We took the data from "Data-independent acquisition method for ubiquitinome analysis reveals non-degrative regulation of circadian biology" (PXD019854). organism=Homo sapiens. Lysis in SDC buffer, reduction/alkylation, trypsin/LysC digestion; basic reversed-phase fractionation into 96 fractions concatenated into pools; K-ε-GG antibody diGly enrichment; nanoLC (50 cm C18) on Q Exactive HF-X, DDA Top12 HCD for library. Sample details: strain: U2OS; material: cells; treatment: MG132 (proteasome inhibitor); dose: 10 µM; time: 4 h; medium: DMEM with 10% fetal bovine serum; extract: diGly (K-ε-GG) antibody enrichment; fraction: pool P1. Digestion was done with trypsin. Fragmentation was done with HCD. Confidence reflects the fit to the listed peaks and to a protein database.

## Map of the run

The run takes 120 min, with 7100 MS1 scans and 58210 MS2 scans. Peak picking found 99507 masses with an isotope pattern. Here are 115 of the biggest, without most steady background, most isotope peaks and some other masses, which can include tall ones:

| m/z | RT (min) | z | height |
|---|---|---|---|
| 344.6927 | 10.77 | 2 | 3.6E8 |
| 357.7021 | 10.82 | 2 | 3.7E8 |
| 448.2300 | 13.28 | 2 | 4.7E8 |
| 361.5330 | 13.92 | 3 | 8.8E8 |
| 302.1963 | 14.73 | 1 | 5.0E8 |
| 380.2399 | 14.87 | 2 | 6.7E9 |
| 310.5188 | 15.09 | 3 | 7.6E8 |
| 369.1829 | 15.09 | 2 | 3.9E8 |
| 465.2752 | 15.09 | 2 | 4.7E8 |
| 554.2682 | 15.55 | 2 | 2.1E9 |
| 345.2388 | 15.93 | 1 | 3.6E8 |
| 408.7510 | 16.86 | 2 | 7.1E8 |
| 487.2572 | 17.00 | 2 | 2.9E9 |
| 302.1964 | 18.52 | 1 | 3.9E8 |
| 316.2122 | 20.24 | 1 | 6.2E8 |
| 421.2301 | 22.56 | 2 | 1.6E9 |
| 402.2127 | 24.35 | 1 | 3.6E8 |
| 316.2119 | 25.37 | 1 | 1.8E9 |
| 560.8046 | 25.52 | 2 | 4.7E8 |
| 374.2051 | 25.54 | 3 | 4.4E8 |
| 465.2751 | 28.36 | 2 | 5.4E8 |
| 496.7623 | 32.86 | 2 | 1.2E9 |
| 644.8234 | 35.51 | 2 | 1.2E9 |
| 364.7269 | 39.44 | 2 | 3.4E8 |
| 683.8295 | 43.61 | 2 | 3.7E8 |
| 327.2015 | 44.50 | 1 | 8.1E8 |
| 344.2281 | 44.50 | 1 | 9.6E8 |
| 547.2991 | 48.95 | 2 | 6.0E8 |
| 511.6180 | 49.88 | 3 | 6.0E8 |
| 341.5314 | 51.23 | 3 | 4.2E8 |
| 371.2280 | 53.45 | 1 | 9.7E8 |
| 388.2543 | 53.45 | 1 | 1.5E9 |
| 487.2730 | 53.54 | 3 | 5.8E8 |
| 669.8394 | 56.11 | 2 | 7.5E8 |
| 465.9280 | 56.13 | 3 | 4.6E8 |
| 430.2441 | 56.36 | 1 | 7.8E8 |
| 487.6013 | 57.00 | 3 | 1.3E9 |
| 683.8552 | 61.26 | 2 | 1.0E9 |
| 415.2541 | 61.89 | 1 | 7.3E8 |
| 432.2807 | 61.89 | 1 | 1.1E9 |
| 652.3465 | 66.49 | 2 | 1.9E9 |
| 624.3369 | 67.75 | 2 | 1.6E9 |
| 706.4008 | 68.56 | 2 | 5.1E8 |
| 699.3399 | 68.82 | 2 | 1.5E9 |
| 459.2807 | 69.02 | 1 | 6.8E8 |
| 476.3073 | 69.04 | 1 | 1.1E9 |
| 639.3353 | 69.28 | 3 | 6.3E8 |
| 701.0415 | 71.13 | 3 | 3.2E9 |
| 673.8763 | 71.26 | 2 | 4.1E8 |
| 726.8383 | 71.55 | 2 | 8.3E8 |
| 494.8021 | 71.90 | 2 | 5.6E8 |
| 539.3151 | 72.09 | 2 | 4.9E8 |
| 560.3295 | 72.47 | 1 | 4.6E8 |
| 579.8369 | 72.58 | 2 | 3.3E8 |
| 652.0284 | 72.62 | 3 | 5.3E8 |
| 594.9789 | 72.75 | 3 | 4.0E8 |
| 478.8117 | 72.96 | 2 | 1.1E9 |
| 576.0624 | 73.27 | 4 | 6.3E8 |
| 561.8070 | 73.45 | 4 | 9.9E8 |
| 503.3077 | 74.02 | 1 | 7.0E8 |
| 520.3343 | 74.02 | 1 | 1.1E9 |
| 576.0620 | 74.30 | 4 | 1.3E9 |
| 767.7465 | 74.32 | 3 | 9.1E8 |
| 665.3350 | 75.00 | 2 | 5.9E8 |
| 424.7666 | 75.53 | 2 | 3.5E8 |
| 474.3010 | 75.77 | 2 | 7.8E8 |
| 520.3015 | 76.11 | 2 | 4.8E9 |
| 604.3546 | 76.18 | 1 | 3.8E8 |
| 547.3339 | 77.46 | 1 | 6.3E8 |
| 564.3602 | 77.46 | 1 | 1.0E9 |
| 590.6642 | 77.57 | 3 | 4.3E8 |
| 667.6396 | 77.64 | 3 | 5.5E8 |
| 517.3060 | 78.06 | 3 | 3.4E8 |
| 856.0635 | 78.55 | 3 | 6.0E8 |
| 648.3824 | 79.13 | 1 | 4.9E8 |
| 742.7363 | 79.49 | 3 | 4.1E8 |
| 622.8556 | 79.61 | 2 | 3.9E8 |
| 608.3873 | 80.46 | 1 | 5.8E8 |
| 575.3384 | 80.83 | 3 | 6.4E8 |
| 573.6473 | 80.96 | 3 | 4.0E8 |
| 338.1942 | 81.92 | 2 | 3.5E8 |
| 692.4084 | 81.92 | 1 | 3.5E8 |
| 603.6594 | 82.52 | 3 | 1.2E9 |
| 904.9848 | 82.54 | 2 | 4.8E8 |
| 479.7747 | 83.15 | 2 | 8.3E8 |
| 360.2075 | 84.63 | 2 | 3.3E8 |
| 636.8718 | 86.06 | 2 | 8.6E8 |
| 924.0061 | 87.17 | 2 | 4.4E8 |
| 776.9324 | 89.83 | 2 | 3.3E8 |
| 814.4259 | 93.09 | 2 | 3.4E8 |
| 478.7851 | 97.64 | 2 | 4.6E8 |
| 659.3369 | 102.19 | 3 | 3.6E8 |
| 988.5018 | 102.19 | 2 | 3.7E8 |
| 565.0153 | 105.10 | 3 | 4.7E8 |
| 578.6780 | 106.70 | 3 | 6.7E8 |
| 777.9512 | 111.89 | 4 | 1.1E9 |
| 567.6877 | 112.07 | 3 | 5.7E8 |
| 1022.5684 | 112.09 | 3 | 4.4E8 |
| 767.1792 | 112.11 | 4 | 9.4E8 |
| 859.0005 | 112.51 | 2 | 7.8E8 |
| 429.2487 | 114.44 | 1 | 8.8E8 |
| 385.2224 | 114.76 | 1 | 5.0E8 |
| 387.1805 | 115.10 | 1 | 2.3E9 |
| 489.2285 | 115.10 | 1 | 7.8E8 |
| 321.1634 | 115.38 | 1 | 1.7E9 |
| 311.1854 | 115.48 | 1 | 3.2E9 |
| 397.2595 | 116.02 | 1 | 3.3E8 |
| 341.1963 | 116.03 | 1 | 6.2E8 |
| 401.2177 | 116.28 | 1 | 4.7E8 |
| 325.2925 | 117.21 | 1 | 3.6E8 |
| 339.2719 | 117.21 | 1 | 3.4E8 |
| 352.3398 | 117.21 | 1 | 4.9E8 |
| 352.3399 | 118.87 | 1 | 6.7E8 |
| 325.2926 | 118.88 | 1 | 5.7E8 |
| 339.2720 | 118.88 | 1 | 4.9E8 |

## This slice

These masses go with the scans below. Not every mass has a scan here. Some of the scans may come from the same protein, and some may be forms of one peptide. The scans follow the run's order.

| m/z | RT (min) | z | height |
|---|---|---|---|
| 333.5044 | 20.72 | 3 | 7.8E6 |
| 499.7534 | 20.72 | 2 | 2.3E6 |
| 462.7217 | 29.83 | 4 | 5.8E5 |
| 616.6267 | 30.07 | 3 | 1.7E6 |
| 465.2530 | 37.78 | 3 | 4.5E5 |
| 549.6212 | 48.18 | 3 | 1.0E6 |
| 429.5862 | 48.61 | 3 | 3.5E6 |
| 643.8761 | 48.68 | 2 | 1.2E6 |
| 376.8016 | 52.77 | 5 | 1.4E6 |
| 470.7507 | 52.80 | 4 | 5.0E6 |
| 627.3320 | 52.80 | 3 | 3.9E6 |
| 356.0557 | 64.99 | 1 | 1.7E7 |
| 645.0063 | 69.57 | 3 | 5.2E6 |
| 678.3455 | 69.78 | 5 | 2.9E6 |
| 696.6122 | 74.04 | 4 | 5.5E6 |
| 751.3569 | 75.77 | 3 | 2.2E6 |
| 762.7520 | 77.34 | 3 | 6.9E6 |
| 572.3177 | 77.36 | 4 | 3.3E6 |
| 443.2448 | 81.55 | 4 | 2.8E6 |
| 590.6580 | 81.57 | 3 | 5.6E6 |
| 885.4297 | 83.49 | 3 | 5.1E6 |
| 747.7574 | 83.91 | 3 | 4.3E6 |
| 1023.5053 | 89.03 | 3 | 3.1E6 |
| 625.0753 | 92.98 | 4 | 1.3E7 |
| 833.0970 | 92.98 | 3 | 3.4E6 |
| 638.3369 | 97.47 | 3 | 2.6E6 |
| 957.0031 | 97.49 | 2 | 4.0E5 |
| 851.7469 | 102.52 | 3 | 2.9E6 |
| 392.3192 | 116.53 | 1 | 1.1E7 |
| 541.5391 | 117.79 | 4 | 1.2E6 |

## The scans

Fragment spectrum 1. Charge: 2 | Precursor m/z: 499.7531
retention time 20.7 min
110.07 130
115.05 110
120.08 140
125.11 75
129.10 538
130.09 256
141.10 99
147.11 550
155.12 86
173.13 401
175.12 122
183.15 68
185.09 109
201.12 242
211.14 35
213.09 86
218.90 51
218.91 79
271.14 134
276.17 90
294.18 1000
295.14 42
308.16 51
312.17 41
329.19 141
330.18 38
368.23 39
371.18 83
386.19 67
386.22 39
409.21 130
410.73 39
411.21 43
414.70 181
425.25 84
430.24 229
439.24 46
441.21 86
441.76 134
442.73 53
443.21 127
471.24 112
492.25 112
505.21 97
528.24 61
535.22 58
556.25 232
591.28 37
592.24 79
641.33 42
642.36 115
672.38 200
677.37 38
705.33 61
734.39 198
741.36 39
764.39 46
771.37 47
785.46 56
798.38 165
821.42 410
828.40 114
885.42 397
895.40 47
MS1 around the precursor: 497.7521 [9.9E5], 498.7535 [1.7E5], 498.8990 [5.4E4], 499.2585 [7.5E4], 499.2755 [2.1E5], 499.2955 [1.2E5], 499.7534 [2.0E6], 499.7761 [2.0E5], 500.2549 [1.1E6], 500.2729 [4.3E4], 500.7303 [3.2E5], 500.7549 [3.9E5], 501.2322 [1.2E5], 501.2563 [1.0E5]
Peak identities: y1 (147.11); y2 (294.18); y3 (409.21); y4 (556.25); y5 (798.38); y6 (885.42); y6++ (443.21); b2 (201.12); b5 (705.33); y1-H2O (129.10); y1-NH3 (130.09); y2-H2O (276.17); y4-CH4SO (492.25); y5-CH4SO (734.39); y6-CH4SO (821.42); y6-CH4SO++ (411.21); b3-H2O (425.25); b5-CH4SO (641.33); a2 (173.13); SK(+114.04)-H2O internal (312.17); SK(+114.04) internal (330.18); K(+114.04)M(+15.99)D internal (505.21); SK(+114.04)M(+15.99)D internal (592.24); imm F (120.08)
Candidates, best first:
  LSK(+114.04)M(+15.99)DFK (confidence 0.99)
From: Ectopic P granules protein 5 homolog (EPG5, Q9HCE0)

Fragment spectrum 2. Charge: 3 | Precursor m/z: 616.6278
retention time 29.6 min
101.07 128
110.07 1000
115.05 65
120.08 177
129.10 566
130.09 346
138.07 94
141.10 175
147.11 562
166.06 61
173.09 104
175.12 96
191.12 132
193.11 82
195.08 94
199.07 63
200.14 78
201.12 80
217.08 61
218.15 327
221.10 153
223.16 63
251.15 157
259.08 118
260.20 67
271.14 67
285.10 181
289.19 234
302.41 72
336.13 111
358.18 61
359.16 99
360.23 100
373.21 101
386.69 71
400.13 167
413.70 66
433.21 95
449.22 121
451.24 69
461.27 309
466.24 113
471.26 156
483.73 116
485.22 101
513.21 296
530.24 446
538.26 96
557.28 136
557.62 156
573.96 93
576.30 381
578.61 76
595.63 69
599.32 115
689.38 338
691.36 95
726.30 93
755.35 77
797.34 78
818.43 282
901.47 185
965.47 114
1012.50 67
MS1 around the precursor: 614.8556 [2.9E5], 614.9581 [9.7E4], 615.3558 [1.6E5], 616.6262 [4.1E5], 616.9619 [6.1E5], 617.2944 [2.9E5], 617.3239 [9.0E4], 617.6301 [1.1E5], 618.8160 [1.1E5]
Peak identities: y1 (147.11); y2 (218.15); y3 (289.19); y4 (360.23); y5 (461.27); y6 (576.30); y7 (689.38); y8 (818.43); y9 (965.47); b2 (285.10); b3 (400.13); b4 (513.21); b5 (755.35); y1-H2O (129.10); y1-NH3 (130.09); y2-H2O (200.14); y2-NH3 (201.12); y9-CH4SO (901.47); y10-H2O++ (538.26); b2-CH4SO (221.10); b3-CH4SO (336.13); b4-CH4SO (449.22); b5-CH4SO (691.36); b6-H2O++ (433.21); a4 (485.22); TA internal (173.09); DT-H2O internal (199.07); DT internal (217.08); DTAA internal (359.16); DLK(+114.04) internal (471.26); DLK(+114.04)Q internal (599.32); imm Q (101.07); imm H (110.07)
Candidates, best first:
  HM(+15.99)DLK(+114.04)QM(+15.99)ELDTAAAK (confidence 0.99)
From: RelA-associated inhibitor (PPP1R13L, Q8WUF5)

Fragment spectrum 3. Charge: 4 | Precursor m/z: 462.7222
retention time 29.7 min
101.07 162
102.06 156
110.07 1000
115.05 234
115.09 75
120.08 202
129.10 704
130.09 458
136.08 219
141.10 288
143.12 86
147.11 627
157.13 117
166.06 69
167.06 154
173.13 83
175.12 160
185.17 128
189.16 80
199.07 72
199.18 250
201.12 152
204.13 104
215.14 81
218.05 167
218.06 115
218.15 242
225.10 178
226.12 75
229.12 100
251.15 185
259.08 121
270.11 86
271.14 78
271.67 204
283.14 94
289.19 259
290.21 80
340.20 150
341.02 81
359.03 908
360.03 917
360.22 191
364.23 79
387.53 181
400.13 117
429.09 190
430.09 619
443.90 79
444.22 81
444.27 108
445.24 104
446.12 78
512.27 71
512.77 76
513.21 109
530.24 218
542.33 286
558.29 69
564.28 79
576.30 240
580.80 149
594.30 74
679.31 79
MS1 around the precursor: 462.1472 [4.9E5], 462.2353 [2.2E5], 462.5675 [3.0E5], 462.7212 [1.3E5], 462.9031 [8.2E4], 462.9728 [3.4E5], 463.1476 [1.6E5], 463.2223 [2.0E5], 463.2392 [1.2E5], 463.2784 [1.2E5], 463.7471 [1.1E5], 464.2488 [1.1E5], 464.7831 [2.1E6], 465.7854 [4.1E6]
The same neutral mass as scan 2, in a different charge state and at about the same time. The peaks in common include that scan's b3, b4, y1, y2, y3, y4 and y6.
Peak identities: y1 (147.11); y2 (218.15); y3 (289.19); y4 (360.22); y6 (576.30); b3 (400.13); b4 (513.21); y1-H2O (129.10); y1-NH3 (130.09); y2-NH3 (201.12); y6-H2O (558.29); imm Q (101.07); imm E (102.06); imm H (110.07)
Candidates, best first:
  HM(+15.99)DLK(+114.04)QM(+15.99)ELDTAAAK (confidence 0.99)
From: RelA-associated inhibitor (PPP1R13L, Q8WUF5)

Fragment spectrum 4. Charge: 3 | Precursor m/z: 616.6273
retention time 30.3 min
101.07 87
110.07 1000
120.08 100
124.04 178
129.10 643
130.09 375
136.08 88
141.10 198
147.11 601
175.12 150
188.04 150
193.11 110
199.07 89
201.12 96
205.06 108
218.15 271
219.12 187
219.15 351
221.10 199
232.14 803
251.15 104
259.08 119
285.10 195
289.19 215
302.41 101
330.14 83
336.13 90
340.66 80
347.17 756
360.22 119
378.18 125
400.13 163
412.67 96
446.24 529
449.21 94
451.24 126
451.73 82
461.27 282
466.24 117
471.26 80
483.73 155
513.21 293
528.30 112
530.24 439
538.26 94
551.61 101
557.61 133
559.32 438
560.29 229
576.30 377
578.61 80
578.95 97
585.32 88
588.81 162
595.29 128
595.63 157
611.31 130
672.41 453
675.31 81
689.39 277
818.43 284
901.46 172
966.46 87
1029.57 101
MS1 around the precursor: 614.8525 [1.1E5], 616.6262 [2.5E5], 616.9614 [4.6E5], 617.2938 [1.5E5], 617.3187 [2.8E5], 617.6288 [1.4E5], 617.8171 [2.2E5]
The same neutral mass as scan 3, at another charge. Shared peaks include that scan's b3, b4, y1, y2, y3, y4 and y6.
Peak identities: y1 (147.11); y2 (218.15); y3 (289.19); y4 (360.22); y5 (461.27); y6 (576.30); y7 (689.39); y8 (818.43); b2 (285.10); b3 (400.13); b4 (513.21); b5++ (378.18); y1-H2O (129.10); y1-NH3 (130.09); y2-NH3 (201.12); y9-CH4SO (901.46); y10-H2O++ (538.26); b2-CH4SO (221.10); b3-CH4SO (336.13); b4-CH4SO (449.21); p-CH4SO+++ (595.29); DLK(+114.04) internal (471.26); imm Q (101.07); imm H (110.07); p-CH4SO+++ 13C (595.63)
Candidates, best first:
  HM(+15.99)DLK(+114.04)QM(+15.99)ELDTAAAK (confidence 0.99)
From: RelA-associated inhibitor (PPP1R13L, Q8WUF5)

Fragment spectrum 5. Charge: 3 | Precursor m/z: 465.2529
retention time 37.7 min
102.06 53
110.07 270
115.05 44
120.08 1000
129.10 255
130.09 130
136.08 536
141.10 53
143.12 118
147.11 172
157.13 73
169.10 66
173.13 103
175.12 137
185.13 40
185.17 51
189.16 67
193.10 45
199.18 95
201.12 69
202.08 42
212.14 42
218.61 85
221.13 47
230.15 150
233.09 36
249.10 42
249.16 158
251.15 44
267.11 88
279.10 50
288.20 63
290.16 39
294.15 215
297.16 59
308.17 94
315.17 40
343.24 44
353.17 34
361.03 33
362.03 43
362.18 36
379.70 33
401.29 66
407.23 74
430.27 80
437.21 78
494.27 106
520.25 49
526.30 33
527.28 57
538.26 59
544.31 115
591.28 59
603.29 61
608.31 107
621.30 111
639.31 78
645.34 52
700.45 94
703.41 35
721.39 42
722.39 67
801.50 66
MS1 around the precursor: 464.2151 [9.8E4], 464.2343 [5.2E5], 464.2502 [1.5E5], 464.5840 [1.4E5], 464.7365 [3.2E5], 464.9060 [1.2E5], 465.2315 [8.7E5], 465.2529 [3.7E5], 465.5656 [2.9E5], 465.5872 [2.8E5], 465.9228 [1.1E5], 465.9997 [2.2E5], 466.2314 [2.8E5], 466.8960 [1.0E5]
Peak identities: y1 (175.12); y2 (288.20); y3 (401.29); y5 (700.45); y6 (801.50); a2 (249.16); imm Y (136.08)
Candidates, best first:
  IYDSNTGK(+114.04)LIR (confidence 0.99)
From: RNA polymerase II subunit A C-terminal domain phosphatase (CTDP1, Q9Y5B0)

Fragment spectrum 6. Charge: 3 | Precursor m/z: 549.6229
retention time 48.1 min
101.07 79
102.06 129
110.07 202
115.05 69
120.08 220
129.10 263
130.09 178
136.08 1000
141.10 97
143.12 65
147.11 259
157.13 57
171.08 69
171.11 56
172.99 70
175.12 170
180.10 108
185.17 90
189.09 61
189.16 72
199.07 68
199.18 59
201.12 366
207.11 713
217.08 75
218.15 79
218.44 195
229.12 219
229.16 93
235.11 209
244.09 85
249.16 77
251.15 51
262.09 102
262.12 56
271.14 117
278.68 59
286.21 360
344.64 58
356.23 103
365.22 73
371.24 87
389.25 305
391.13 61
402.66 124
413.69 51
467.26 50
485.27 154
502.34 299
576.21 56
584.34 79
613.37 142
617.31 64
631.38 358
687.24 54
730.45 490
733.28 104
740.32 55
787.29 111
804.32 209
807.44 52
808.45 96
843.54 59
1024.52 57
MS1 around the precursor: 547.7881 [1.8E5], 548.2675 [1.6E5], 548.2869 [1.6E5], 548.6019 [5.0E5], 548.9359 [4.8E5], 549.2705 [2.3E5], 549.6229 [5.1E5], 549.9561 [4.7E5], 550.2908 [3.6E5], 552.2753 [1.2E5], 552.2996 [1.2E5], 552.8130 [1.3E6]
Peak identities: y1 (147.11); y2 (389.25); y3 (502.34); y4 (631.38); y5 (730.45); y6 (843.54); b2 (229.12); b6 (733.28); b7 (804.32); y1-H2O (129.10); y1-NH3 (130.09); y2-H2O (371.24); y4-H2O (613.37); b7-CH4SO (740.32); b7-NH3 (787.29); a2 (201.12); EM(+15.99)N internal (391.13); ELK(+114.04)-H2O internal (467.26); ELK(+114.04) internal (485.27); VELK(+114.04) internal (584.34); imm E (102.06)
Candidates, best first:
  VEM(+15.99)NENALVELK(+114.04)K (confidence 0.90)
From: Ectopic P granules protein 5 homolog (EPG5, Q9HCE0)

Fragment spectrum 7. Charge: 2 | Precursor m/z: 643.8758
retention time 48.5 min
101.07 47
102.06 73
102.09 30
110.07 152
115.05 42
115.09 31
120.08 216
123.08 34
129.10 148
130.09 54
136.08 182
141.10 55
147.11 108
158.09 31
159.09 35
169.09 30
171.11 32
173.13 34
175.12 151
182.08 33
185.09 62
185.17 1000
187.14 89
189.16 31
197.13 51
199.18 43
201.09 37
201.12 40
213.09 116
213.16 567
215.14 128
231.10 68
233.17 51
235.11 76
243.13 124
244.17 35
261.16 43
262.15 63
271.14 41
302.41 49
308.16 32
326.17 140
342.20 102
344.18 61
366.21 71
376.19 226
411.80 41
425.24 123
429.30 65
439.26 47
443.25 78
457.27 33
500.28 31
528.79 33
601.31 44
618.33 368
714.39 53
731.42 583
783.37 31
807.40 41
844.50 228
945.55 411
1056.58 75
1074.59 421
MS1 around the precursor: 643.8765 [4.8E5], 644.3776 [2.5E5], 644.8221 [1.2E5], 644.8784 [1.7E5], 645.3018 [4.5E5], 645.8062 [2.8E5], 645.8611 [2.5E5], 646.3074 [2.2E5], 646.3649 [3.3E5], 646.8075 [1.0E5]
Peak identities: y1 (175.12); y2 (262.15); y3 (376.19); y4 (618.33); y5 (731.42); y5++ (366.21); y6 (844.50); y7 (945.55); y8 (1074.59); b2 (213.16); b3 (342.20); b4 (443.25); y1-NH3 (158.09); y4-NH3 (601.31); y5-NH3 (714.39); y8-H2O (1056.58); y8-H2O++ (528.79); b4-H2O (425.24); a2 (185.17); TI-CO internal (187.14); TI-H2O internal (197.13); ET-H2O internal (213.09); TI internal (215.14); ET internal (231.10); LE internal (243.13); LET-H2O internal (326.17); LET internal (344.18); LETI internal (457.27); imm E (102.06)
Candidates, best first:
  VLETILK(+114.04)NSR (confidence 0.99)
From: Ectopic P granules protein 5 homolog (EPG5, Q9HCE0)

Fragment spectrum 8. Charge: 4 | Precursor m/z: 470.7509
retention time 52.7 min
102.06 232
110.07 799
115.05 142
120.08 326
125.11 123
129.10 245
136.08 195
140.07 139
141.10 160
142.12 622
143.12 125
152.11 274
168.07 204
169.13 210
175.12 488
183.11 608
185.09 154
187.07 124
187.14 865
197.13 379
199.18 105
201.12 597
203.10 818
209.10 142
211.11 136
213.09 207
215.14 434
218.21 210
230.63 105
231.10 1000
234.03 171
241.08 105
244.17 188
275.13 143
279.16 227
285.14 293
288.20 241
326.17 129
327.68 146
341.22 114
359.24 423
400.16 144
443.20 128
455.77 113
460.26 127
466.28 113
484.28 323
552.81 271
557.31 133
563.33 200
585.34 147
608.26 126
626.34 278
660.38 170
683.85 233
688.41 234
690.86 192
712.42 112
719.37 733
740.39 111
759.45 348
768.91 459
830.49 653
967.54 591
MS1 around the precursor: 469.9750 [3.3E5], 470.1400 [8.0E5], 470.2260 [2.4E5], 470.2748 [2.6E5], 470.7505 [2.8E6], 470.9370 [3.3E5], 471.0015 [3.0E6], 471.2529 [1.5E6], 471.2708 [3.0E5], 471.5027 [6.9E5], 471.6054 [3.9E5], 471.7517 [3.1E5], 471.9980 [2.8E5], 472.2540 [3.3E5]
Peak identities: y1 (175.12); y2 (288.20); y3 (359.24); y5 (688.41); y6 (759.45); y7 (830.49); y8 (967.54); y8++ (484.28); y9++ (552.81); y10++ (626.34); y11++ (683.85); y12++ (719.37); y13++ (768.91); b2 (215.14); b2-H2O (197.13); b3-H2O (326.17); a2 (187.14); AD internal (187.07); TE-CO internal (203.10); HA internal (209.10); TE-H2O internal (213.09); TE internal (231.10); HH internal (275.13); FH internal (285.14); DFH internal (400.16); imm E (102.06); imm H (110.07); imm F (120.08)
Candidates, best first:
  LTEVADFHHAASK(+114.04)ALR (confidence 0.99)
From: Ectopic P granules protein 5 homolog (EPG5, Q9HCE0)

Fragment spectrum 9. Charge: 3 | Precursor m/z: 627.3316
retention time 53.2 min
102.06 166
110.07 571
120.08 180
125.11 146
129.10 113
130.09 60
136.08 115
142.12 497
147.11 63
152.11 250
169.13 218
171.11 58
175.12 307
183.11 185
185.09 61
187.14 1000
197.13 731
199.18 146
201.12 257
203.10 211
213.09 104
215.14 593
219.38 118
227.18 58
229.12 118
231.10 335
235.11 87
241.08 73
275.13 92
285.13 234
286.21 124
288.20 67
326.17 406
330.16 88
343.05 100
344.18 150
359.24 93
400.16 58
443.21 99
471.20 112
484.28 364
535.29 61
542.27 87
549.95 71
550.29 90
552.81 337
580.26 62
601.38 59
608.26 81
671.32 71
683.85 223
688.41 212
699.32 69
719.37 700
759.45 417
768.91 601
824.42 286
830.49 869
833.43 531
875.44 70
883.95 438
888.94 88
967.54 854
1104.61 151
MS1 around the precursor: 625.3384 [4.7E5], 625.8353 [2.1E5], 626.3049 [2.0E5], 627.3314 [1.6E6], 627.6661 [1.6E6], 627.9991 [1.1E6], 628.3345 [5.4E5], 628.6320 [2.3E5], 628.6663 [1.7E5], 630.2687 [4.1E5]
Same neutral mass as scan 8, at another charge and at about the same time. The peaks in common include that scan's y6, y7, y8, y8++, y9++, y11++, y12++ and y13++.
Peak identities: y1 (175.12); y2 (288.20); y3 (359.24); y4 (601.38); y5 (688.41); y6 (759.45); y7 (830.49); y8 (967.54); y8++ (484.28); y9 (1104.61); y9++ (552.81); y11++ (683.85); y12++ (719.37); y13++ (768.91); y14++ (833.43); y15++ (883.95); b2 (215.14); b3 (344.18); y14-H2O++ (824.42); y15-NH3++ (875.44); b2-H2O (197.13); b3-H2O (326.17); a2 (187.14); VA internal (171.11); EV-CO internal (201.12); TE-CO internal (203.10); TE-H2O internal (213.09); EV internal (229.12); TE internal (231.10); HH internal (275.13); FH internal (285.13); TEV internal (330.16); DFH internal (400.16); ADFH internal (471.20); imm E (102.06); imm H (110.07); imm F (120.08)
Candidates, best first:
  LTEVADFHHAASK(+114.04)ALR (confidence 0.99)
From: Ectopic P granules protein 5 homolog (EPG5, Q9HCE0)

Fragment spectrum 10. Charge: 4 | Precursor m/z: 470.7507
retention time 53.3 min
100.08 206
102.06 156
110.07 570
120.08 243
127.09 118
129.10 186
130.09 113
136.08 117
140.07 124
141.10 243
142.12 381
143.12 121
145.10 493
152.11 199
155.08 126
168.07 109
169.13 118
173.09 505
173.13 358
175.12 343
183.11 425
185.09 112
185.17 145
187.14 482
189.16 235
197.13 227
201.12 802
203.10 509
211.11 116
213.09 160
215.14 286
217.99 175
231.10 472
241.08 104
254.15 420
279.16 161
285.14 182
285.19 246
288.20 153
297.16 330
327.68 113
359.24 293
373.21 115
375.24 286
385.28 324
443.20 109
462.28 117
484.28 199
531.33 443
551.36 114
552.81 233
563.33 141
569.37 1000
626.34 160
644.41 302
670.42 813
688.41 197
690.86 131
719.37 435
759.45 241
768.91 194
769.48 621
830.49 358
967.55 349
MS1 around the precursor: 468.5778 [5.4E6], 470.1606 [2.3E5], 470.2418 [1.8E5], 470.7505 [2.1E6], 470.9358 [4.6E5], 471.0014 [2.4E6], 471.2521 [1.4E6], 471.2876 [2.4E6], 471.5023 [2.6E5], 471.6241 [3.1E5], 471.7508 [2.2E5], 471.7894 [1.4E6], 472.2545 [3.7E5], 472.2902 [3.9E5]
Same neutral mass as scan 9, in a different charge state and at about the same time. Shared peaks include that scan's y5, y6, y7, y8, y8++, y9++, y12++ and y13++.
Peak identities: y1 (175.12); y2 (288.20); y3 (359.24); y5 (688.41); y6 (759.45); y7 (830.49); y8 (967.55); y8++ (484.28); y9++ (552.81); y10++ (626.34); y12++ (719.37); y13++ (768.91); b2 (215.14); b2-H2O (197.13); a2 (187.14); imm E (102.06); imm H (110.07); imm F (120.08)
Candidates, best first:
  LTEVADFHHAASK(+114.04)ALR (confidence 0.99)
From: Ectopic P granules protein 5 homolog (EPG5, Q9HCE0)

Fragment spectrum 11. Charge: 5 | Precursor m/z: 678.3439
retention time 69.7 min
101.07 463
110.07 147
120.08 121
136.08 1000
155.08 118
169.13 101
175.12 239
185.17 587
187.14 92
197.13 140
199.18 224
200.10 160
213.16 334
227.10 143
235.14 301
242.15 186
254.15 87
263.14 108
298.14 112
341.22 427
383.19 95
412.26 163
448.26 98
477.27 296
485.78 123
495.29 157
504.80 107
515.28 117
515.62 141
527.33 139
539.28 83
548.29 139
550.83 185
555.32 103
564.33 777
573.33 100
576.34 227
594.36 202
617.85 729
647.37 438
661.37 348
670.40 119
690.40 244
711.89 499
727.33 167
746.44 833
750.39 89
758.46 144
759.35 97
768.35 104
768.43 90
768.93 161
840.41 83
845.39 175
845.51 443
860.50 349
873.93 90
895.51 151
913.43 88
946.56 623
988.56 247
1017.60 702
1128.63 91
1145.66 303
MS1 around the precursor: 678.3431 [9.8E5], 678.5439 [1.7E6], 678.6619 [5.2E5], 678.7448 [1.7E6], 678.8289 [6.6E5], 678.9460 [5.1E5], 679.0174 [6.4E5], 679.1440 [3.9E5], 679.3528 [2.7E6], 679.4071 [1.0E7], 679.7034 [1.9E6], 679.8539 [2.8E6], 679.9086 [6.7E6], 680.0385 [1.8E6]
Peak identities: y1 (175.12); y5 (758.46); y6 (895.51); y6++ (448.26); y7++ (504.80); y9++ (617.85); y10++ (661.37); y11++ (711.89); y12++ (768.43); b2 (197.13); b8 (727.33); b9 (840.41); b16++ (768.35); b18++ (845.39); b16-H2O++ (759.35); a2 (169.13); PAE internal (298.14); imm H (110.07); imm Y (136.08); y12++ 13C (768.93)
Candidates, best first:
  VPAEGSEGLPESHSGTPGYLTSPELHK(+114.04)ELVR (confidence 0.90)
From: Ectopic P granules protein 5 homolog (EPG5, Q9HCE0)

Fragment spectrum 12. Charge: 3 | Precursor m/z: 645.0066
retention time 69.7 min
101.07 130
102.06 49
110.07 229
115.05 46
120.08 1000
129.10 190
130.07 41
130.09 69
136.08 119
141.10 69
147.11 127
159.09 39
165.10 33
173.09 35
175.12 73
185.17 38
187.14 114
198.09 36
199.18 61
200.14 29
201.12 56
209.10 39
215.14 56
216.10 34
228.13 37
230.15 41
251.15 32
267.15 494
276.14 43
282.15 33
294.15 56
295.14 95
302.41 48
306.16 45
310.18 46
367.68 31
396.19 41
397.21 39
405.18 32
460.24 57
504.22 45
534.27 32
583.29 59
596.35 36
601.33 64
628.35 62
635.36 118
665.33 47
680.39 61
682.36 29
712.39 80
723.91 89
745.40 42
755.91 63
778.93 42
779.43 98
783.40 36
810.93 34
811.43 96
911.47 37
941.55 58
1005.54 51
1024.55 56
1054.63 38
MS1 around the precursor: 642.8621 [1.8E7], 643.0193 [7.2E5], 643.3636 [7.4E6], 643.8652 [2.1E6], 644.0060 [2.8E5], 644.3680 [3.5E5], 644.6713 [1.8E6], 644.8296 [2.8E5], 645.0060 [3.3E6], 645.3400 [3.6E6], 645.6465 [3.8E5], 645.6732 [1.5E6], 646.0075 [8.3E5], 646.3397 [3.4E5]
Peak identities: y1 (147.11); y2 (294.15); y4 (665.33); y7 (1005.54); y9++ (628.35); y11++ (712.39); b2 (295.14); b12++ (755.91); y1-H2O (129.10); y1-NH3 (130.09); y2-CH4SO (230.15); y3-H2O (405.18); y4-CH4SO (601.33); y7-CH4SO (941.55); y8-CH4SO (1054.63); y9-CH4SO++ (596.35); y11-CH4SO++ (680.39); y13-H2O++ (810.93); b13-H2O++ (811.43); a2 (267.15); QS-H2O internal (198.09); IN-CO internal (200.14); AH internal (209.10); QS internal (216.10); IN internal (228.13); HI internal (251.15); FQ internal (276.14); PAH internal (306.16); imm Q (101.07); imm E (102.06); imm H (110.07); imm F (120.08)
Candidates, best first:
  FFQSPAHINLLK(+114.04)EM(+15.99)K (confidence 0.99)
From: Ectopic P granules protein 5 homolog (EPG5, Q9HCE0)

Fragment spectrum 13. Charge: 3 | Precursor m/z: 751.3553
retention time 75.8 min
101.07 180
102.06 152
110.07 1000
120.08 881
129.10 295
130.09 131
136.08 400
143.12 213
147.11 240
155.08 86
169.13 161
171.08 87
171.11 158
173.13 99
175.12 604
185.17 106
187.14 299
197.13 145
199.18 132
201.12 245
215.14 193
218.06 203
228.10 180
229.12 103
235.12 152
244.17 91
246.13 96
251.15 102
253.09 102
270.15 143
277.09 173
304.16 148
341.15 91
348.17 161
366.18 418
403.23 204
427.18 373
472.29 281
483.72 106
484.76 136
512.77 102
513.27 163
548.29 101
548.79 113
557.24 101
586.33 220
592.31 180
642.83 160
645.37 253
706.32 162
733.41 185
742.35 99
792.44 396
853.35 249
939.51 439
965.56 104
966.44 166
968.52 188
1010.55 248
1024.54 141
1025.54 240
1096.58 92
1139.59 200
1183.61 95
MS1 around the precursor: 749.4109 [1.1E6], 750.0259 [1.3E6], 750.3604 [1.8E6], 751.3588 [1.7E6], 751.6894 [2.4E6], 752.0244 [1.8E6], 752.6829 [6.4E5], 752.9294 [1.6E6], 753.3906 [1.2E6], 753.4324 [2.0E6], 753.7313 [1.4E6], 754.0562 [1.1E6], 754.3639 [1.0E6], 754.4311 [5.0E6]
Peak identities: y1 (175.12); y2 (304.16); y3 (403.23); y4 (645.37); y5 (792.44); y6 (939.51); y7 (1010.55); y8 (1139.59); b2 (229.12); b3 (366.18); b6 (706.32); b7 (853.35); b7++ (427.18); b8 (966.44); b8++ (483.72); b9++ (557.24); b3-H2O (348.17); a2 (201.12); HP internal (235.12); LH internal (251.15); M(+15.99)E internal (277.09); PDQ internal (341.15); imm Q (101.07); imm E (102.06); imm H (110.07); imm F (120.08)
Candidates, best first:
  DLHPDQM(+15.99)LM(+15.99)EAFFK(+114.04)VER (confidence 0.99)
From: Ectopic P granules protein 5 homolog (EPG5, Q9HCE0)

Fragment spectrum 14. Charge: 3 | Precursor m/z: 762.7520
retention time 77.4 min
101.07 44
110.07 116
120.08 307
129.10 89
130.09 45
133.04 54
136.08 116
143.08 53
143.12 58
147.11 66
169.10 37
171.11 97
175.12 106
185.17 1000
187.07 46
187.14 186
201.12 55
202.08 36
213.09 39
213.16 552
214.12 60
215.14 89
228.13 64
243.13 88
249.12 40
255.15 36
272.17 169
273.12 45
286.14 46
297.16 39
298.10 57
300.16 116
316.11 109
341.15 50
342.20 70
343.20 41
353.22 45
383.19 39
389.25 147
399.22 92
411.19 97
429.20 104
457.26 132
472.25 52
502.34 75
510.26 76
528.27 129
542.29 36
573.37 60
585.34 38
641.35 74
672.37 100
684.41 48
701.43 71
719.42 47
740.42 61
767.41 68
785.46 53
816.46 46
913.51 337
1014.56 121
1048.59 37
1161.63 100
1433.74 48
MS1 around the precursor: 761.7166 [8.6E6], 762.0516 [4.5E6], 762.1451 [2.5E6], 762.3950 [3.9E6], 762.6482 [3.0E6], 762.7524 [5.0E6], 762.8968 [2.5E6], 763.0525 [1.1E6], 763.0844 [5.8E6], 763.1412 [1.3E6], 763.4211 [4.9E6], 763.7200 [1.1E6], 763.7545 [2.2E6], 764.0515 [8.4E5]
Peak identities: y1 (147.11); y2 (389.25); y3 (502.34); y4 (573.37); y5 (701.43); y6 (816.46); y7 (913.51); y7++ (457.26); y8 (1014.56); y9 (1161.63); y12 (1433.74); b2 (213.16); b3 (342.20); b4 (399.22); b5 (528.27); b6 (641.35); b7 (740.42); y1-H2O (129.10); y1-NH3 (130.09); y5-NH3 (684.41); b5-H2O (510.26); a2 (185.17); EG internal (187.07); NS internal (202.08); PD internal (213.09); IE-CO internal (215.14); IN internal (228.13); IE internal (243.13); FT internal (249.12); NSA internal (273.12); EGE-H2O internal (298.10); IEG internal (300.16); EGE internal (316.11); PDQ internal (341.15); IEGE internal (429.20); PDQALK(+114.04) internal (767.41); imm Q (101.07); imm F (120.08)
Candidates, best first:
  VIEGELVINSAFTPDQALK(+114.04)K (confidence 0.99)
From: Ectopic P granules protein 5 homolog (EPG5, Q9HCE0)

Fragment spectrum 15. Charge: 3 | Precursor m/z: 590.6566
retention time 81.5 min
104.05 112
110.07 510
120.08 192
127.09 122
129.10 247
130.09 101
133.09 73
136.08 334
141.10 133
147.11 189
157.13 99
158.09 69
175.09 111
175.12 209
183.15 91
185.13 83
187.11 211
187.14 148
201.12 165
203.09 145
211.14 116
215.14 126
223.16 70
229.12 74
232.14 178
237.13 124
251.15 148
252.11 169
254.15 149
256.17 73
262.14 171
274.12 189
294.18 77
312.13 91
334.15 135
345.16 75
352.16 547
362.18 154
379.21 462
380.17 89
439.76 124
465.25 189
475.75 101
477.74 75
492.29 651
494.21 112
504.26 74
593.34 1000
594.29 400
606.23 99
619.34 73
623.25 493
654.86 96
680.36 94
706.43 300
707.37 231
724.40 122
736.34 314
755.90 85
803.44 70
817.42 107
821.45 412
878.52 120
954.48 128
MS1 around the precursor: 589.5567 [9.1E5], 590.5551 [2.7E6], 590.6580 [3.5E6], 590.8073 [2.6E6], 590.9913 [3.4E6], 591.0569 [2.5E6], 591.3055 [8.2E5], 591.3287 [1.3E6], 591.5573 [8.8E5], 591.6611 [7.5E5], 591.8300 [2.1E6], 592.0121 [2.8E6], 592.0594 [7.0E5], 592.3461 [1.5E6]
Peak identities: y1 (175.12); y2 (232.14); y3 (379.21); y4 (492.29); y5 (593.34); y6 (706.43); y7 (821.45); b3 (352.16); b4 (465.25); b5 (594.29); b6 (707.37); y1-NH3 (158.09); y3-NH3 (362.18); y7-H2O (803.44); b3-H2O (334.15); a2 (187.11); LT-CO internal (187.14); DL-CO internal (201.12); LT internal (215.14); HL-CO internal (223.16); DL internal (229.12); VH internal (237.13); HL internal (251.15); imm H (110.07); imm F (120.08)
Candidates, best first:
  DVHLELK(+114.04)DLTLFGR (confidence 0.99)
From: Pantothenate kinase 3 (PANK3, Q9H999)
Likely co-fragmented peptide: NHQNEIIAMAALVHHSFALDK (4+, m/z 590.56): y1 (147.11); b2 (252.11); y2 (262.14); b3 (380.17); b4 (494.21); b5 (623.25); y6 (680.36); b6 (736.34); y7 (817.42); y8 (954.48)

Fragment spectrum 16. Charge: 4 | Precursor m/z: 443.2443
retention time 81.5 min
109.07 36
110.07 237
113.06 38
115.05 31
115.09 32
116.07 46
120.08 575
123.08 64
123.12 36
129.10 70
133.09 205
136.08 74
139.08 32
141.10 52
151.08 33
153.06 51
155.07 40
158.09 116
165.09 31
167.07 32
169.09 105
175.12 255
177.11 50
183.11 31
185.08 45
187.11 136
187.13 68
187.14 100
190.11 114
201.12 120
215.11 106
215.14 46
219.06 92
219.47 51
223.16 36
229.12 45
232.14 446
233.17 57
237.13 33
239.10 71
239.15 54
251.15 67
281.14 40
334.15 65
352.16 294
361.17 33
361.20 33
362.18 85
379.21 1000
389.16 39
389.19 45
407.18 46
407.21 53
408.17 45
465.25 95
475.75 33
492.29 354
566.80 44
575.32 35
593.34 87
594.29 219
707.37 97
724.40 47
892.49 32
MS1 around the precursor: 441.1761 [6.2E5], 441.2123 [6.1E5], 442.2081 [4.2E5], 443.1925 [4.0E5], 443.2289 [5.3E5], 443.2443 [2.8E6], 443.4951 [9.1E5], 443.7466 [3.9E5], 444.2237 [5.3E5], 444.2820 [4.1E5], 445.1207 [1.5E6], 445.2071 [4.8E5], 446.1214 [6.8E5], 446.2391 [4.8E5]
The same neutral mass as scan 15, at another charge and at about the same time. Shared peaks include that scan's b4, b5, b6, y1, y2, y3, y4 and y5.
Peak identities: y1 (175.12); y2 (232.14); y3 (379.21); y3++ (190.11); y4 (492.29); y5 (593.34); b3 (352.16); b4 (465.25); b5 (594.29); b6 (707.37); y1-NH3 (158.09); y2-NH3 (215.11); y3-H2O (361.20); y3-NH3 (362.18); b3-H2O (334.15); a2 (187.11); LT-CO internal (187.14); DL-CO internal (201.12); LT internal (215.14); HL-CO internal (223.16); DL internal (229.12); VH internal (237.13); HL internal (251.15); imm H (110.07); imm F (120.08)
Candidates, best first:
  DVHLELK(+114.04)DLTLFGR (confidence 0.99)
From: Pantothenate kinase 3 (PANK3, Q9H999)

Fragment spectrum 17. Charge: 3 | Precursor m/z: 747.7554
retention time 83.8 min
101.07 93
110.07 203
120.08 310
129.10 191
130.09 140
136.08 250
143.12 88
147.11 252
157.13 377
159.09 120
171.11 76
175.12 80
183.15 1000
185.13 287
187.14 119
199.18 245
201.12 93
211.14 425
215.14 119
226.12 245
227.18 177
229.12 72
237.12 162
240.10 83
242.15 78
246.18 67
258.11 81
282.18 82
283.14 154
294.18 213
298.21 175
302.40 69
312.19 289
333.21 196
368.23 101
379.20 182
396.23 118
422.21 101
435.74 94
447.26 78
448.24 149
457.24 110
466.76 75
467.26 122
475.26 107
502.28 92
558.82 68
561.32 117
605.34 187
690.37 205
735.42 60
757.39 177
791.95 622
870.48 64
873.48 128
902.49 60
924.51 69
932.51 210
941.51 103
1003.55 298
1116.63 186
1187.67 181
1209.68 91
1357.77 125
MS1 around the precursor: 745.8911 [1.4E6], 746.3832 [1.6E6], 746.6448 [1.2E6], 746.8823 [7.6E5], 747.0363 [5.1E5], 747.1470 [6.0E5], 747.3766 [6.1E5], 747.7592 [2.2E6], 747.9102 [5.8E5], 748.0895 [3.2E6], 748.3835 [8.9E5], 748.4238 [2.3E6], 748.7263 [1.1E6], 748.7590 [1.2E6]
Peak identities: y1 (147.11); y2 (246.18); y3 (333.21); y4 (448.24); y5 (561.32); y6 (690.37); y7 (932.51); y7++ (466.76); y8 (1003.55); y8++ (502.28); y9 (1116.63); y9++ (558.82); y10 (1187.67); y12 (1357.77); y14++ (791.95); y15++ (873.48); b2 (185.13); b3 (282.18); b9 (941.51); y1-H2O (129.10); y1-NH3 (130.09); a2 (157.13); GLA internal (242.15); PQG internal (283.14); PIT-H2O internal (294.18); LAL internal (298.21); PIT internal (312.19); PQGL internal (396.23); PQGLA internal (467.26); PITY internal (475.26); imm Q (101.07); imm Y (136.08)
Candidates, best first:
  LAPITYPQGLALAK(+114.04)EIDSVK (confidence 0.99)
From: Ras-related C3 botulinum toxin substrate 2 (RAC2, P15153)

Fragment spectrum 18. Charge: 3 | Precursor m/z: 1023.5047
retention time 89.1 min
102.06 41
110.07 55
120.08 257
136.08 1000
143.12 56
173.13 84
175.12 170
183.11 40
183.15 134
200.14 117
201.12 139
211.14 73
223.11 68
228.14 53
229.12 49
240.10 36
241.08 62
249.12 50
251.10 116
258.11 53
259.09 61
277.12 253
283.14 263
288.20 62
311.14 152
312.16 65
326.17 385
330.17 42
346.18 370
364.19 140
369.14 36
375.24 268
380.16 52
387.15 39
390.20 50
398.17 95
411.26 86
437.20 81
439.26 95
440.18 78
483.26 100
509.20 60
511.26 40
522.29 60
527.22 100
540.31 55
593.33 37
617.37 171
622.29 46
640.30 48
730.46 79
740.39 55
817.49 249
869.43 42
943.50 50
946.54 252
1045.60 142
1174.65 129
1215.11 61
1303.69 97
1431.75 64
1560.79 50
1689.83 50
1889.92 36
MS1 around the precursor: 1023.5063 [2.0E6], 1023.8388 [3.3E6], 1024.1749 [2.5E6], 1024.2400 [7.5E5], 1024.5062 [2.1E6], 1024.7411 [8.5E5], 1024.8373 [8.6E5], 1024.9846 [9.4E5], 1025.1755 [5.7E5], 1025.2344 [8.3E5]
Peak identities: y1 (175.12); y2 (288.20); y3 (375.24); y4 (617.37); y5 (730.46); y6 (817.49); y7 (946.54); y8 (1045.60); y9 (1174.65); y10 (1303.69); y11 (1431.75); y12 (1560.79); y13 (1689.83); y15 (1889.92); y20++ (1215.11); b2 (201.12); b3 (364.19); b4 (511.26); b5 (640.30); b2-H2O (183.11); b3-H2O (346.18); b5-H2O (622.29); a2 (173.13); a4 (483.26); PI-CO internal (183.15); PI internal (211.14); SY-CO internal (223.11); ID internal (229.12); EQ-H2O internal (240.10); EE-H2O internal (241.08); FE-CO internal (249.12); SY internal (251.10); EQ internal (258.11); EE internal (259.09); FE internal (277.12); YF-CO internal (283.14); YF internal (311.14); DIT-H2O internal (312.16); PID internal (326.17); DIT internal (330.17); EEQ-H2O internal (369.14); SYF-H2O internal (380.16); EEQ internal (387.15); SYF internal (398.17); PIDI internal (439.26); YFE internal (440.18); SYFE internal (527.22); PIDIT internal (540.31); imm E (102.06); imm F (120.08); imm Y (136.08)
Candidates, best first:
  LSYFEPIDITAEEEQEEVESLK(+114.04)SIR (confidence 0.99)
From: Pantothenate kinase 3 (PANK3, Q9H999)

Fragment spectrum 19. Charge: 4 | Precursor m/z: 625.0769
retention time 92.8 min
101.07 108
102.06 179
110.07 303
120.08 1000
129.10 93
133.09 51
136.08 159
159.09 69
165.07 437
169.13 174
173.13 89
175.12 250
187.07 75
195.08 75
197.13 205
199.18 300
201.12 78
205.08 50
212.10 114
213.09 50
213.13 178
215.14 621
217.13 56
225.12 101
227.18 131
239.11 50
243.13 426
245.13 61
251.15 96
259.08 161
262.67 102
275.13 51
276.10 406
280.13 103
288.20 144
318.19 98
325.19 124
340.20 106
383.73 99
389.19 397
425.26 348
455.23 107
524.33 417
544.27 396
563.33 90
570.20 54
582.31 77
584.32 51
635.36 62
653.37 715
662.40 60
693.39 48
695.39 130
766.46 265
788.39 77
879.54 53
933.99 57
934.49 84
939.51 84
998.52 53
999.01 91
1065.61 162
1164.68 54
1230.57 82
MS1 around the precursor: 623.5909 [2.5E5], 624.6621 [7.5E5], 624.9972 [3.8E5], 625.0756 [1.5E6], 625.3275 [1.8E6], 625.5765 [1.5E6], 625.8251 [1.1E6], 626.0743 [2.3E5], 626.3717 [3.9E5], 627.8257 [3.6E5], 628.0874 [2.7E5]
Peak identities: y1 (175.12); y2 (288.20); y3 (425.26); y3++ (213.13); y4 (524.33); y4++ (262.67); y5 (653.37); y6 (766.46); y6++ (383.73); y7 (879.54); y9 (1065.61); y10 (1164.68); y16++ (933.99); y17++ (998.52); b2 (276.10); b3 (389.19); y5-H2O (635.36); y5-H2O++ (318.19); b2-CH4SO (212.10); b2-NH3 (259.08); b3-CH4SO (325.19); TV-CO internal (173.13); GE internal (187.07); LL-CO internal (199.18); TV internal (201.12); LE-CO internal (215.14); LE-H2O internal (225.12); LL internal (227.18); HT internal (239.11); LE internal (243.13); HL internal (251.15); imm Q (101.07); imm E (102.06); imm H (110.07); imm F (120.08); y16++ 13C (934.49); y17++ 13C (999.01)
Candidates, best first:
  M(+15.99)QLLETEFSHTVGELIEVHLR (confidence 0.99)
From: Mitotic spindle assembly checkpoint protein MAD1 (MAD1L1, Q9Y6D9)

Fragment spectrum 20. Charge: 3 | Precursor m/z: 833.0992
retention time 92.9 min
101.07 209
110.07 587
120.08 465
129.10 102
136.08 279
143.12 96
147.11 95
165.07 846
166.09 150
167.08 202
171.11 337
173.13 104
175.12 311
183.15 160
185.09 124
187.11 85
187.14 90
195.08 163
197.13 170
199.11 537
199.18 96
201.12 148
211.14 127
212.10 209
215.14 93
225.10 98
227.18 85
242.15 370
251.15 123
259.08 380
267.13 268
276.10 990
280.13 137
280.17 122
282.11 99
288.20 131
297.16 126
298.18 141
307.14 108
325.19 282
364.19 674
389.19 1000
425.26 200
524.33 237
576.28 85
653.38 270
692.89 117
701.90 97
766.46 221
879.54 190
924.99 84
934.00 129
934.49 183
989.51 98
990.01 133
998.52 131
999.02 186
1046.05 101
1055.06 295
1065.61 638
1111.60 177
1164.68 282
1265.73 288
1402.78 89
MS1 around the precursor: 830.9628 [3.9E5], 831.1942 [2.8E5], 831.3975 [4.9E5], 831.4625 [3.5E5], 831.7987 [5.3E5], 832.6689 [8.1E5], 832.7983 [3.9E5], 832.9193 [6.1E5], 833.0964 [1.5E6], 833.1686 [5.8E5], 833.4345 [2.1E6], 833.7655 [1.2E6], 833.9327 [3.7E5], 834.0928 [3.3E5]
The same neutral mass as scan 19, in a different charge state and at about the same time. Shared peaks include scan 19's y4, y5, y6, y7, y9, y10, y16++ and y17++.
Peak identities: y1 (175.12); y2 (288.20); y3 (425.26); y4 (524.33); y5 (653.38); y6 (766.46); y7 (879.54); y9 (1065.61); y10 (1164.68); y11 (1265.73); y12 (1402.78); y12++ (701.90); y16++ (934.00); y17++ (998.52); y18++ (1055.06); y19++ (1111.60); b2 (276.10); b3 (389.19); y12-H2O++ (692.89); y16-H2O++ (924.99); y17-H2O++ (989.51); y18-H2O++ (1046.05); b2-CH4SO (212.10); b2-NH3 (259.08); b3-CH4SO (325.19); TV-CO internal (173.13); LL-CO internal (199.18); TV internal (201.12); SH internal (225.10); LL internal (227.18); QL internal (242.15); HL internal (251.15); imm Q (101.07); imm H (110.07); imm F (120.08); y16++ 13C (934.49); y17-H2O++ 13C (990.01); y17++ 13C (999.02)
Candidates, best first:
  M(+15.99)QLLETEFSHTVGELIEVHLR (confidence 0.99)
From: Mitotic spindle assembly checkpoint protein MAD1 (MAD1L1, Q9Y6D9)

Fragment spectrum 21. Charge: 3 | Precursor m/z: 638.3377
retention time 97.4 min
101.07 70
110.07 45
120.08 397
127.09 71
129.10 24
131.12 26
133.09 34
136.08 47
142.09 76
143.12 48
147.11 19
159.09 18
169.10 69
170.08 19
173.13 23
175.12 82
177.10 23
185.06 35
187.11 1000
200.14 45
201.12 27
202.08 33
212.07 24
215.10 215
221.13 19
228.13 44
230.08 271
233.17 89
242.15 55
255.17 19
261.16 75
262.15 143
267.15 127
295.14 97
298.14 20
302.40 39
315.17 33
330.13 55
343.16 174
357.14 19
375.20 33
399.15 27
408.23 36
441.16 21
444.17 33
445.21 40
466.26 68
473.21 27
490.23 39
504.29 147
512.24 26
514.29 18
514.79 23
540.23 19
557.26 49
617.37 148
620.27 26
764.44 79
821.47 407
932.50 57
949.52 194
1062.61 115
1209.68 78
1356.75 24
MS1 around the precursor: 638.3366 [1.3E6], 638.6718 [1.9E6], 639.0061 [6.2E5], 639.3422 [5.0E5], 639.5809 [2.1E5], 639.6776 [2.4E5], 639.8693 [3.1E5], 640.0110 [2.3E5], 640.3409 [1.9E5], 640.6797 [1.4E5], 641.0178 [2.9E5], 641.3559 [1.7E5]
Peak identities: y1 (175.12); y2 (262.15); y3 (504.29); y4 (617.37); y5 (764.44); y6 (821.47); y7 (949.52); y8 (1062.61); y9 (1209.68); y10 (1356.75); b2 (215.10); b3 (330.13); b4 (444.17); b5 (557.26); y7-NH3 (932.50); y7-H2O++ (466.26); b5-NH3 (540.23); a2 (187.11); NL-CO internal (200.14); DN-CO internal (202.08); NL internal (228.13); DN internal (230.08); LF-CO internal (233.17); LQ internal (242.15); LF internal (261.16); FF-CO internal (267.15); FF internal (295.14); DNL internal (343.16); NLF internal (375.20); LFF internal (408.23); DNLF internal (490.23); imm Q (101.07); imm F (120.08)
Candidates, best first:
  DVDNLFFLQGFLK(+114.04)SR (confidence 0.99)
From: DENN domain-containing protein 4B (DENND4B, O75064)

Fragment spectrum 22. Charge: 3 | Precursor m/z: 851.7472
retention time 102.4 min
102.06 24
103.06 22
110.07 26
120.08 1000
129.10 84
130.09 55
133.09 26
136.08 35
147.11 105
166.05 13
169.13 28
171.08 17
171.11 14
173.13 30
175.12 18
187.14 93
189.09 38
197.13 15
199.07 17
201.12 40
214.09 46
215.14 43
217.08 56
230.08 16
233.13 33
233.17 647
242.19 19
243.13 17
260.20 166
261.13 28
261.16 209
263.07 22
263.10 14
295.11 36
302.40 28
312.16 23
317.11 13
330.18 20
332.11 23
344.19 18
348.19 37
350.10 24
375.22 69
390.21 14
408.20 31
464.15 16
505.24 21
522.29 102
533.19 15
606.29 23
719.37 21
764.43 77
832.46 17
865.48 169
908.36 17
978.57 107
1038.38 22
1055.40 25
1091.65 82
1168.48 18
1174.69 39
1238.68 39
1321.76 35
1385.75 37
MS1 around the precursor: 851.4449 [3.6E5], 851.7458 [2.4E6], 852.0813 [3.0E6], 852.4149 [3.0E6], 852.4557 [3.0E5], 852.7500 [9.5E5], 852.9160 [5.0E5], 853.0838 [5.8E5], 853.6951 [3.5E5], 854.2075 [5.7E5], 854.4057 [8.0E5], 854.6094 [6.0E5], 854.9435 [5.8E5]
Peak identities: y1 (147.11); y2 (260.20); y3 (375.22); y4 (522.29); y5 (764.43); y6 (865.48); y7 (978.57); y8 (1091.65); y9 (1238.68); y10 (1385.75); b2 (261.16); b3 (348.19); b8 (908.36); b9 (1055.40); b10 (1168.48); y1-H2O (129.10); y1-NH3 (130.09); y2-H2O (242.19); y9-CH4SO (1174.69); y10-CH4SO (1321.76); b3-H2O (330.18); b9-NH3 (1038.38); a2 (233.17); LS-CO internal (173.13); LT-CO internal (187.14); SE-CO internal (189.09); LT-H2O internal (197.13); SE-H2O internal (199.07); LS internal (201.12); LT internal (215.14); SE internal (217.08); DN internal (230.08); M(+15.99)I-CO internal (233.13); M(+15.99)I internal (261.13); DM(+15.99) internal (263.07); FD internal (263.10); FM(+15.99) internal (295.11); DNS internal (317.11); SED internal (332.11); TK(+114.04) internal (344.19); SDM(+15.99) internal (350.10); K(+114.04)F internal (390.21); M(+15.99)IF internal (408.20); NSDM(+15.99) internal (464.15); K(+114.04)FD internal (505.24); TK(+114.04)FD internal (606.29); imm E (102.06); imm F (120.08)
Candidates, best first:
  FLSEDNSDM(+15.99)IFM(+15.99)LLTK(+114.04)FDLK (confidence 0.99)
From: Ectopic P granules protein 5 homolog (EPG5, Q9HCE0)

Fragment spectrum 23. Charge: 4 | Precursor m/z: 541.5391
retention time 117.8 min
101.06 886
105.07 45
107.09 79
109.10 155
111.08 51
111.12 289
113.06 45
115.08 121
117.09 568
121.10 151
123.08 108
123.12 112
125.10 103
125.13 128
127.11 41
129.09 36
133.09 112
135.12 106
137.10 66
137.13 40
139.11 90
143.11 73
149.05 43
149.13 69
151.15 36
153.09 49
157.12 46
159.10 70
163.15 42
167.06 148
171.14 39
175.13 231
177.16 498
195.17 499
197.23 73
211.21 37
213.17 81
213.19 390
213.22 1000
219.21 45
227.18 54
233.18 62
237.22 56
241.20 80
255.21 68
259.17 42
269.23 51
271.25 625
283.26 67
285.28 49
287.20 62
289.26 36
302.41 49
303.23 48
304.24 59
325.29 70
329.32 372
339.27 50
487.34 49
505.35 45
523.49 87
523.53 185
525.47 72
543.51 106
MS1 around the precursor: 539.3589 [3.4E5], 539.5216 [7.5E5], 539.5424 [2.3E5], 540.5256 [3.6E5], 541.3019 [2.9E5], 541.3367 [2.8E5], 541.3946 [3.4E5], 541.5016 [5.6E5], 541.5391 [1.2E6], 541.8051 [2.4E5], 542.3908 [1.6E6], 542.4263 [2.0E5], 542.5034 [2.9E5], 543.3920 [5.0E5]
Peak identities: nothing assigned
Candidates, best first: unknown

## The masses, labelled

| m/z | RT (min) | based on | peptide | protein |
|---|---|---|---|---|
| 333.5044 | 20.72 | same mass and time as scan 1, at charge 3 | LSK(+114.04)M(+15.99)DFK | EPG5 |
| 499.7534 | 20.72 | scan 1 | LSK(+114.04)M(+15.99)DFK | EPG5 |
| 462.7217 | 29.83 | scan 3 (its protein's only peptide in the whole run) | HM(+15.99)DLK(+114.04)QM(+15.99)ELDTAAAK | PPP1R13L (rests on one peptide) |
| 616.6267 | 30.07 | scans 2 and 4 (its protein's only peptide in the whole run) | HM(+15.99)DLK(+114.04)QM(+15.99)ELDTAAAK | PPP1R13L (rests on one peptide) |
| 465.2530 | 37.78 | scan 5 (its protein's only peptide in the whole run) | IYDSNTGK(+114.04)LIR | CTDP1 (rests on one peptide) |
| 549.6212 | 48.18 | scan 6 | VEM(+15.99)NENALVELK(+114.04)K | EPG5 |
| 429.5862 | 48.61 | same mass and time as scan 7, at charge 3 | VLETILK(+114.04)NSR | EPG5 |
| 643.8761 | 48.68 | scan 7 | VLETILK(+114.04)NSR | EPG5 |
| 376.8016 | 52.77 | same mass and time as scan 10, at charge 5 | LTEVADFHHAASK(+114.04)ALR | EPG5 |
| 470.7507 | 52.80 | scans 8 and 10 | LTEVADFHHAASK(+114.04)ALR | EPG5 |
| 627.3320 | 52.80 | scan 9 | LTEVADFHHAASK(+114.04)ALR | EPG5 |
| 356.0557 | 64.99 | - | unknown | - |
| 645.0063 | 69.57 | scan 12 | FFQSPAHINLLK(+114.04)EM(+15.99)K | EPG5 |
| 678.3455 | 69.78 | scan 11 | VPAEGSEGLPESHSGTPGYLTSPELHK(+114.04)ELVR | EPG5 |
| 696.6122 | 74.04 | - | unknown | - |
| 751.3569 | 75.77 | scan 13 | DLHPDQM(+15.99)LM(+15.99)EAFFK(+114.04)VER | EPG5 |
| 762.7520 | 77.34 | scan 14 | VIEGELVINSAFTPDQALK(+114.04)K | EPG5 |
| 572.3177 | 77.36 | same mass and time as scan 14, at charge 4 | VIEGELVINSAFTPDQALK(+114.04)K | EPG5 |
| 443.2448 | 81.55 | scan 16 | DVHLELK(+114.04)DLTLFGR | PANK3 |
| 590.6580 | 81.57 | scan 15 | DVHLELK(+114.04)DLTLFGR | PANK3 |
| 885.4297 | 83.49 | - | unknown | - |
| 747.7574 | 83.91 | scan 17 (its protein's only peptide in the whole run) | LAPITYPQGLALAK(+114.04)EIDSVK | RAC2 (rests on one peptide) |
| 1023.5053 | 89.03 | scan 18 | LSYFEPIDITAEEEQEEVESLK(+114.04)SIR | PANK3 |
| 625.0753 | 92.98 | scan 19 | M(+15.99)QLLETEFSHTVGELIEVHLR | MAD1L1 |
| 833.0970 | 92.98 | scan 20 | M(+15.99)QLLETEFSHTVGELIEVHLR | MAD1L1 |
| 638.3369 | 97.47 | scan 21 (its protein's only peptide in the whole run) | DVDNLFFLQGFLK(+114.04)SR | DENND4B (rests on one peptide) |
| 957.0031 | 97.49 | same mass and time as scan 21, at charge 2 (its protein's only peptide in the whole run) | DVDNLFFLQGFLK(+114.04)SR | DENND4B (rests on one peptide) |
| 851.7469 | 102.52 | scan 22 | FLSEDNSDM(+15.99)IFM(+15.99)LLTK(+114.04)FDLK | EPG5 |
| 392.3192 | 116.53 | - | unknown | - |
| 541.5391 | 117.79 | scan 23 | unknown | - |

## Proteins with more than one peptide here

- Scans 1, 6, 7, 8, 9, 10, 11, 12, 13, 14 and 22: 9 peptides of Ectopic P granules protein 5 homolog (EPG5, Q9HCE0). These scans cover residues 354-366, 1254-1273, 1339-1353, 1356-1402, 1716-1725, 1753-1772, 1906-1912 and 2062-2078 of its 2579 residues.
- Scans 15, 16 and 18: 2 peptides of Pantothenate kinase 3 (PANK3, Q9H999). These scans cover residues 25-49 and 65-78 of its 370 residues.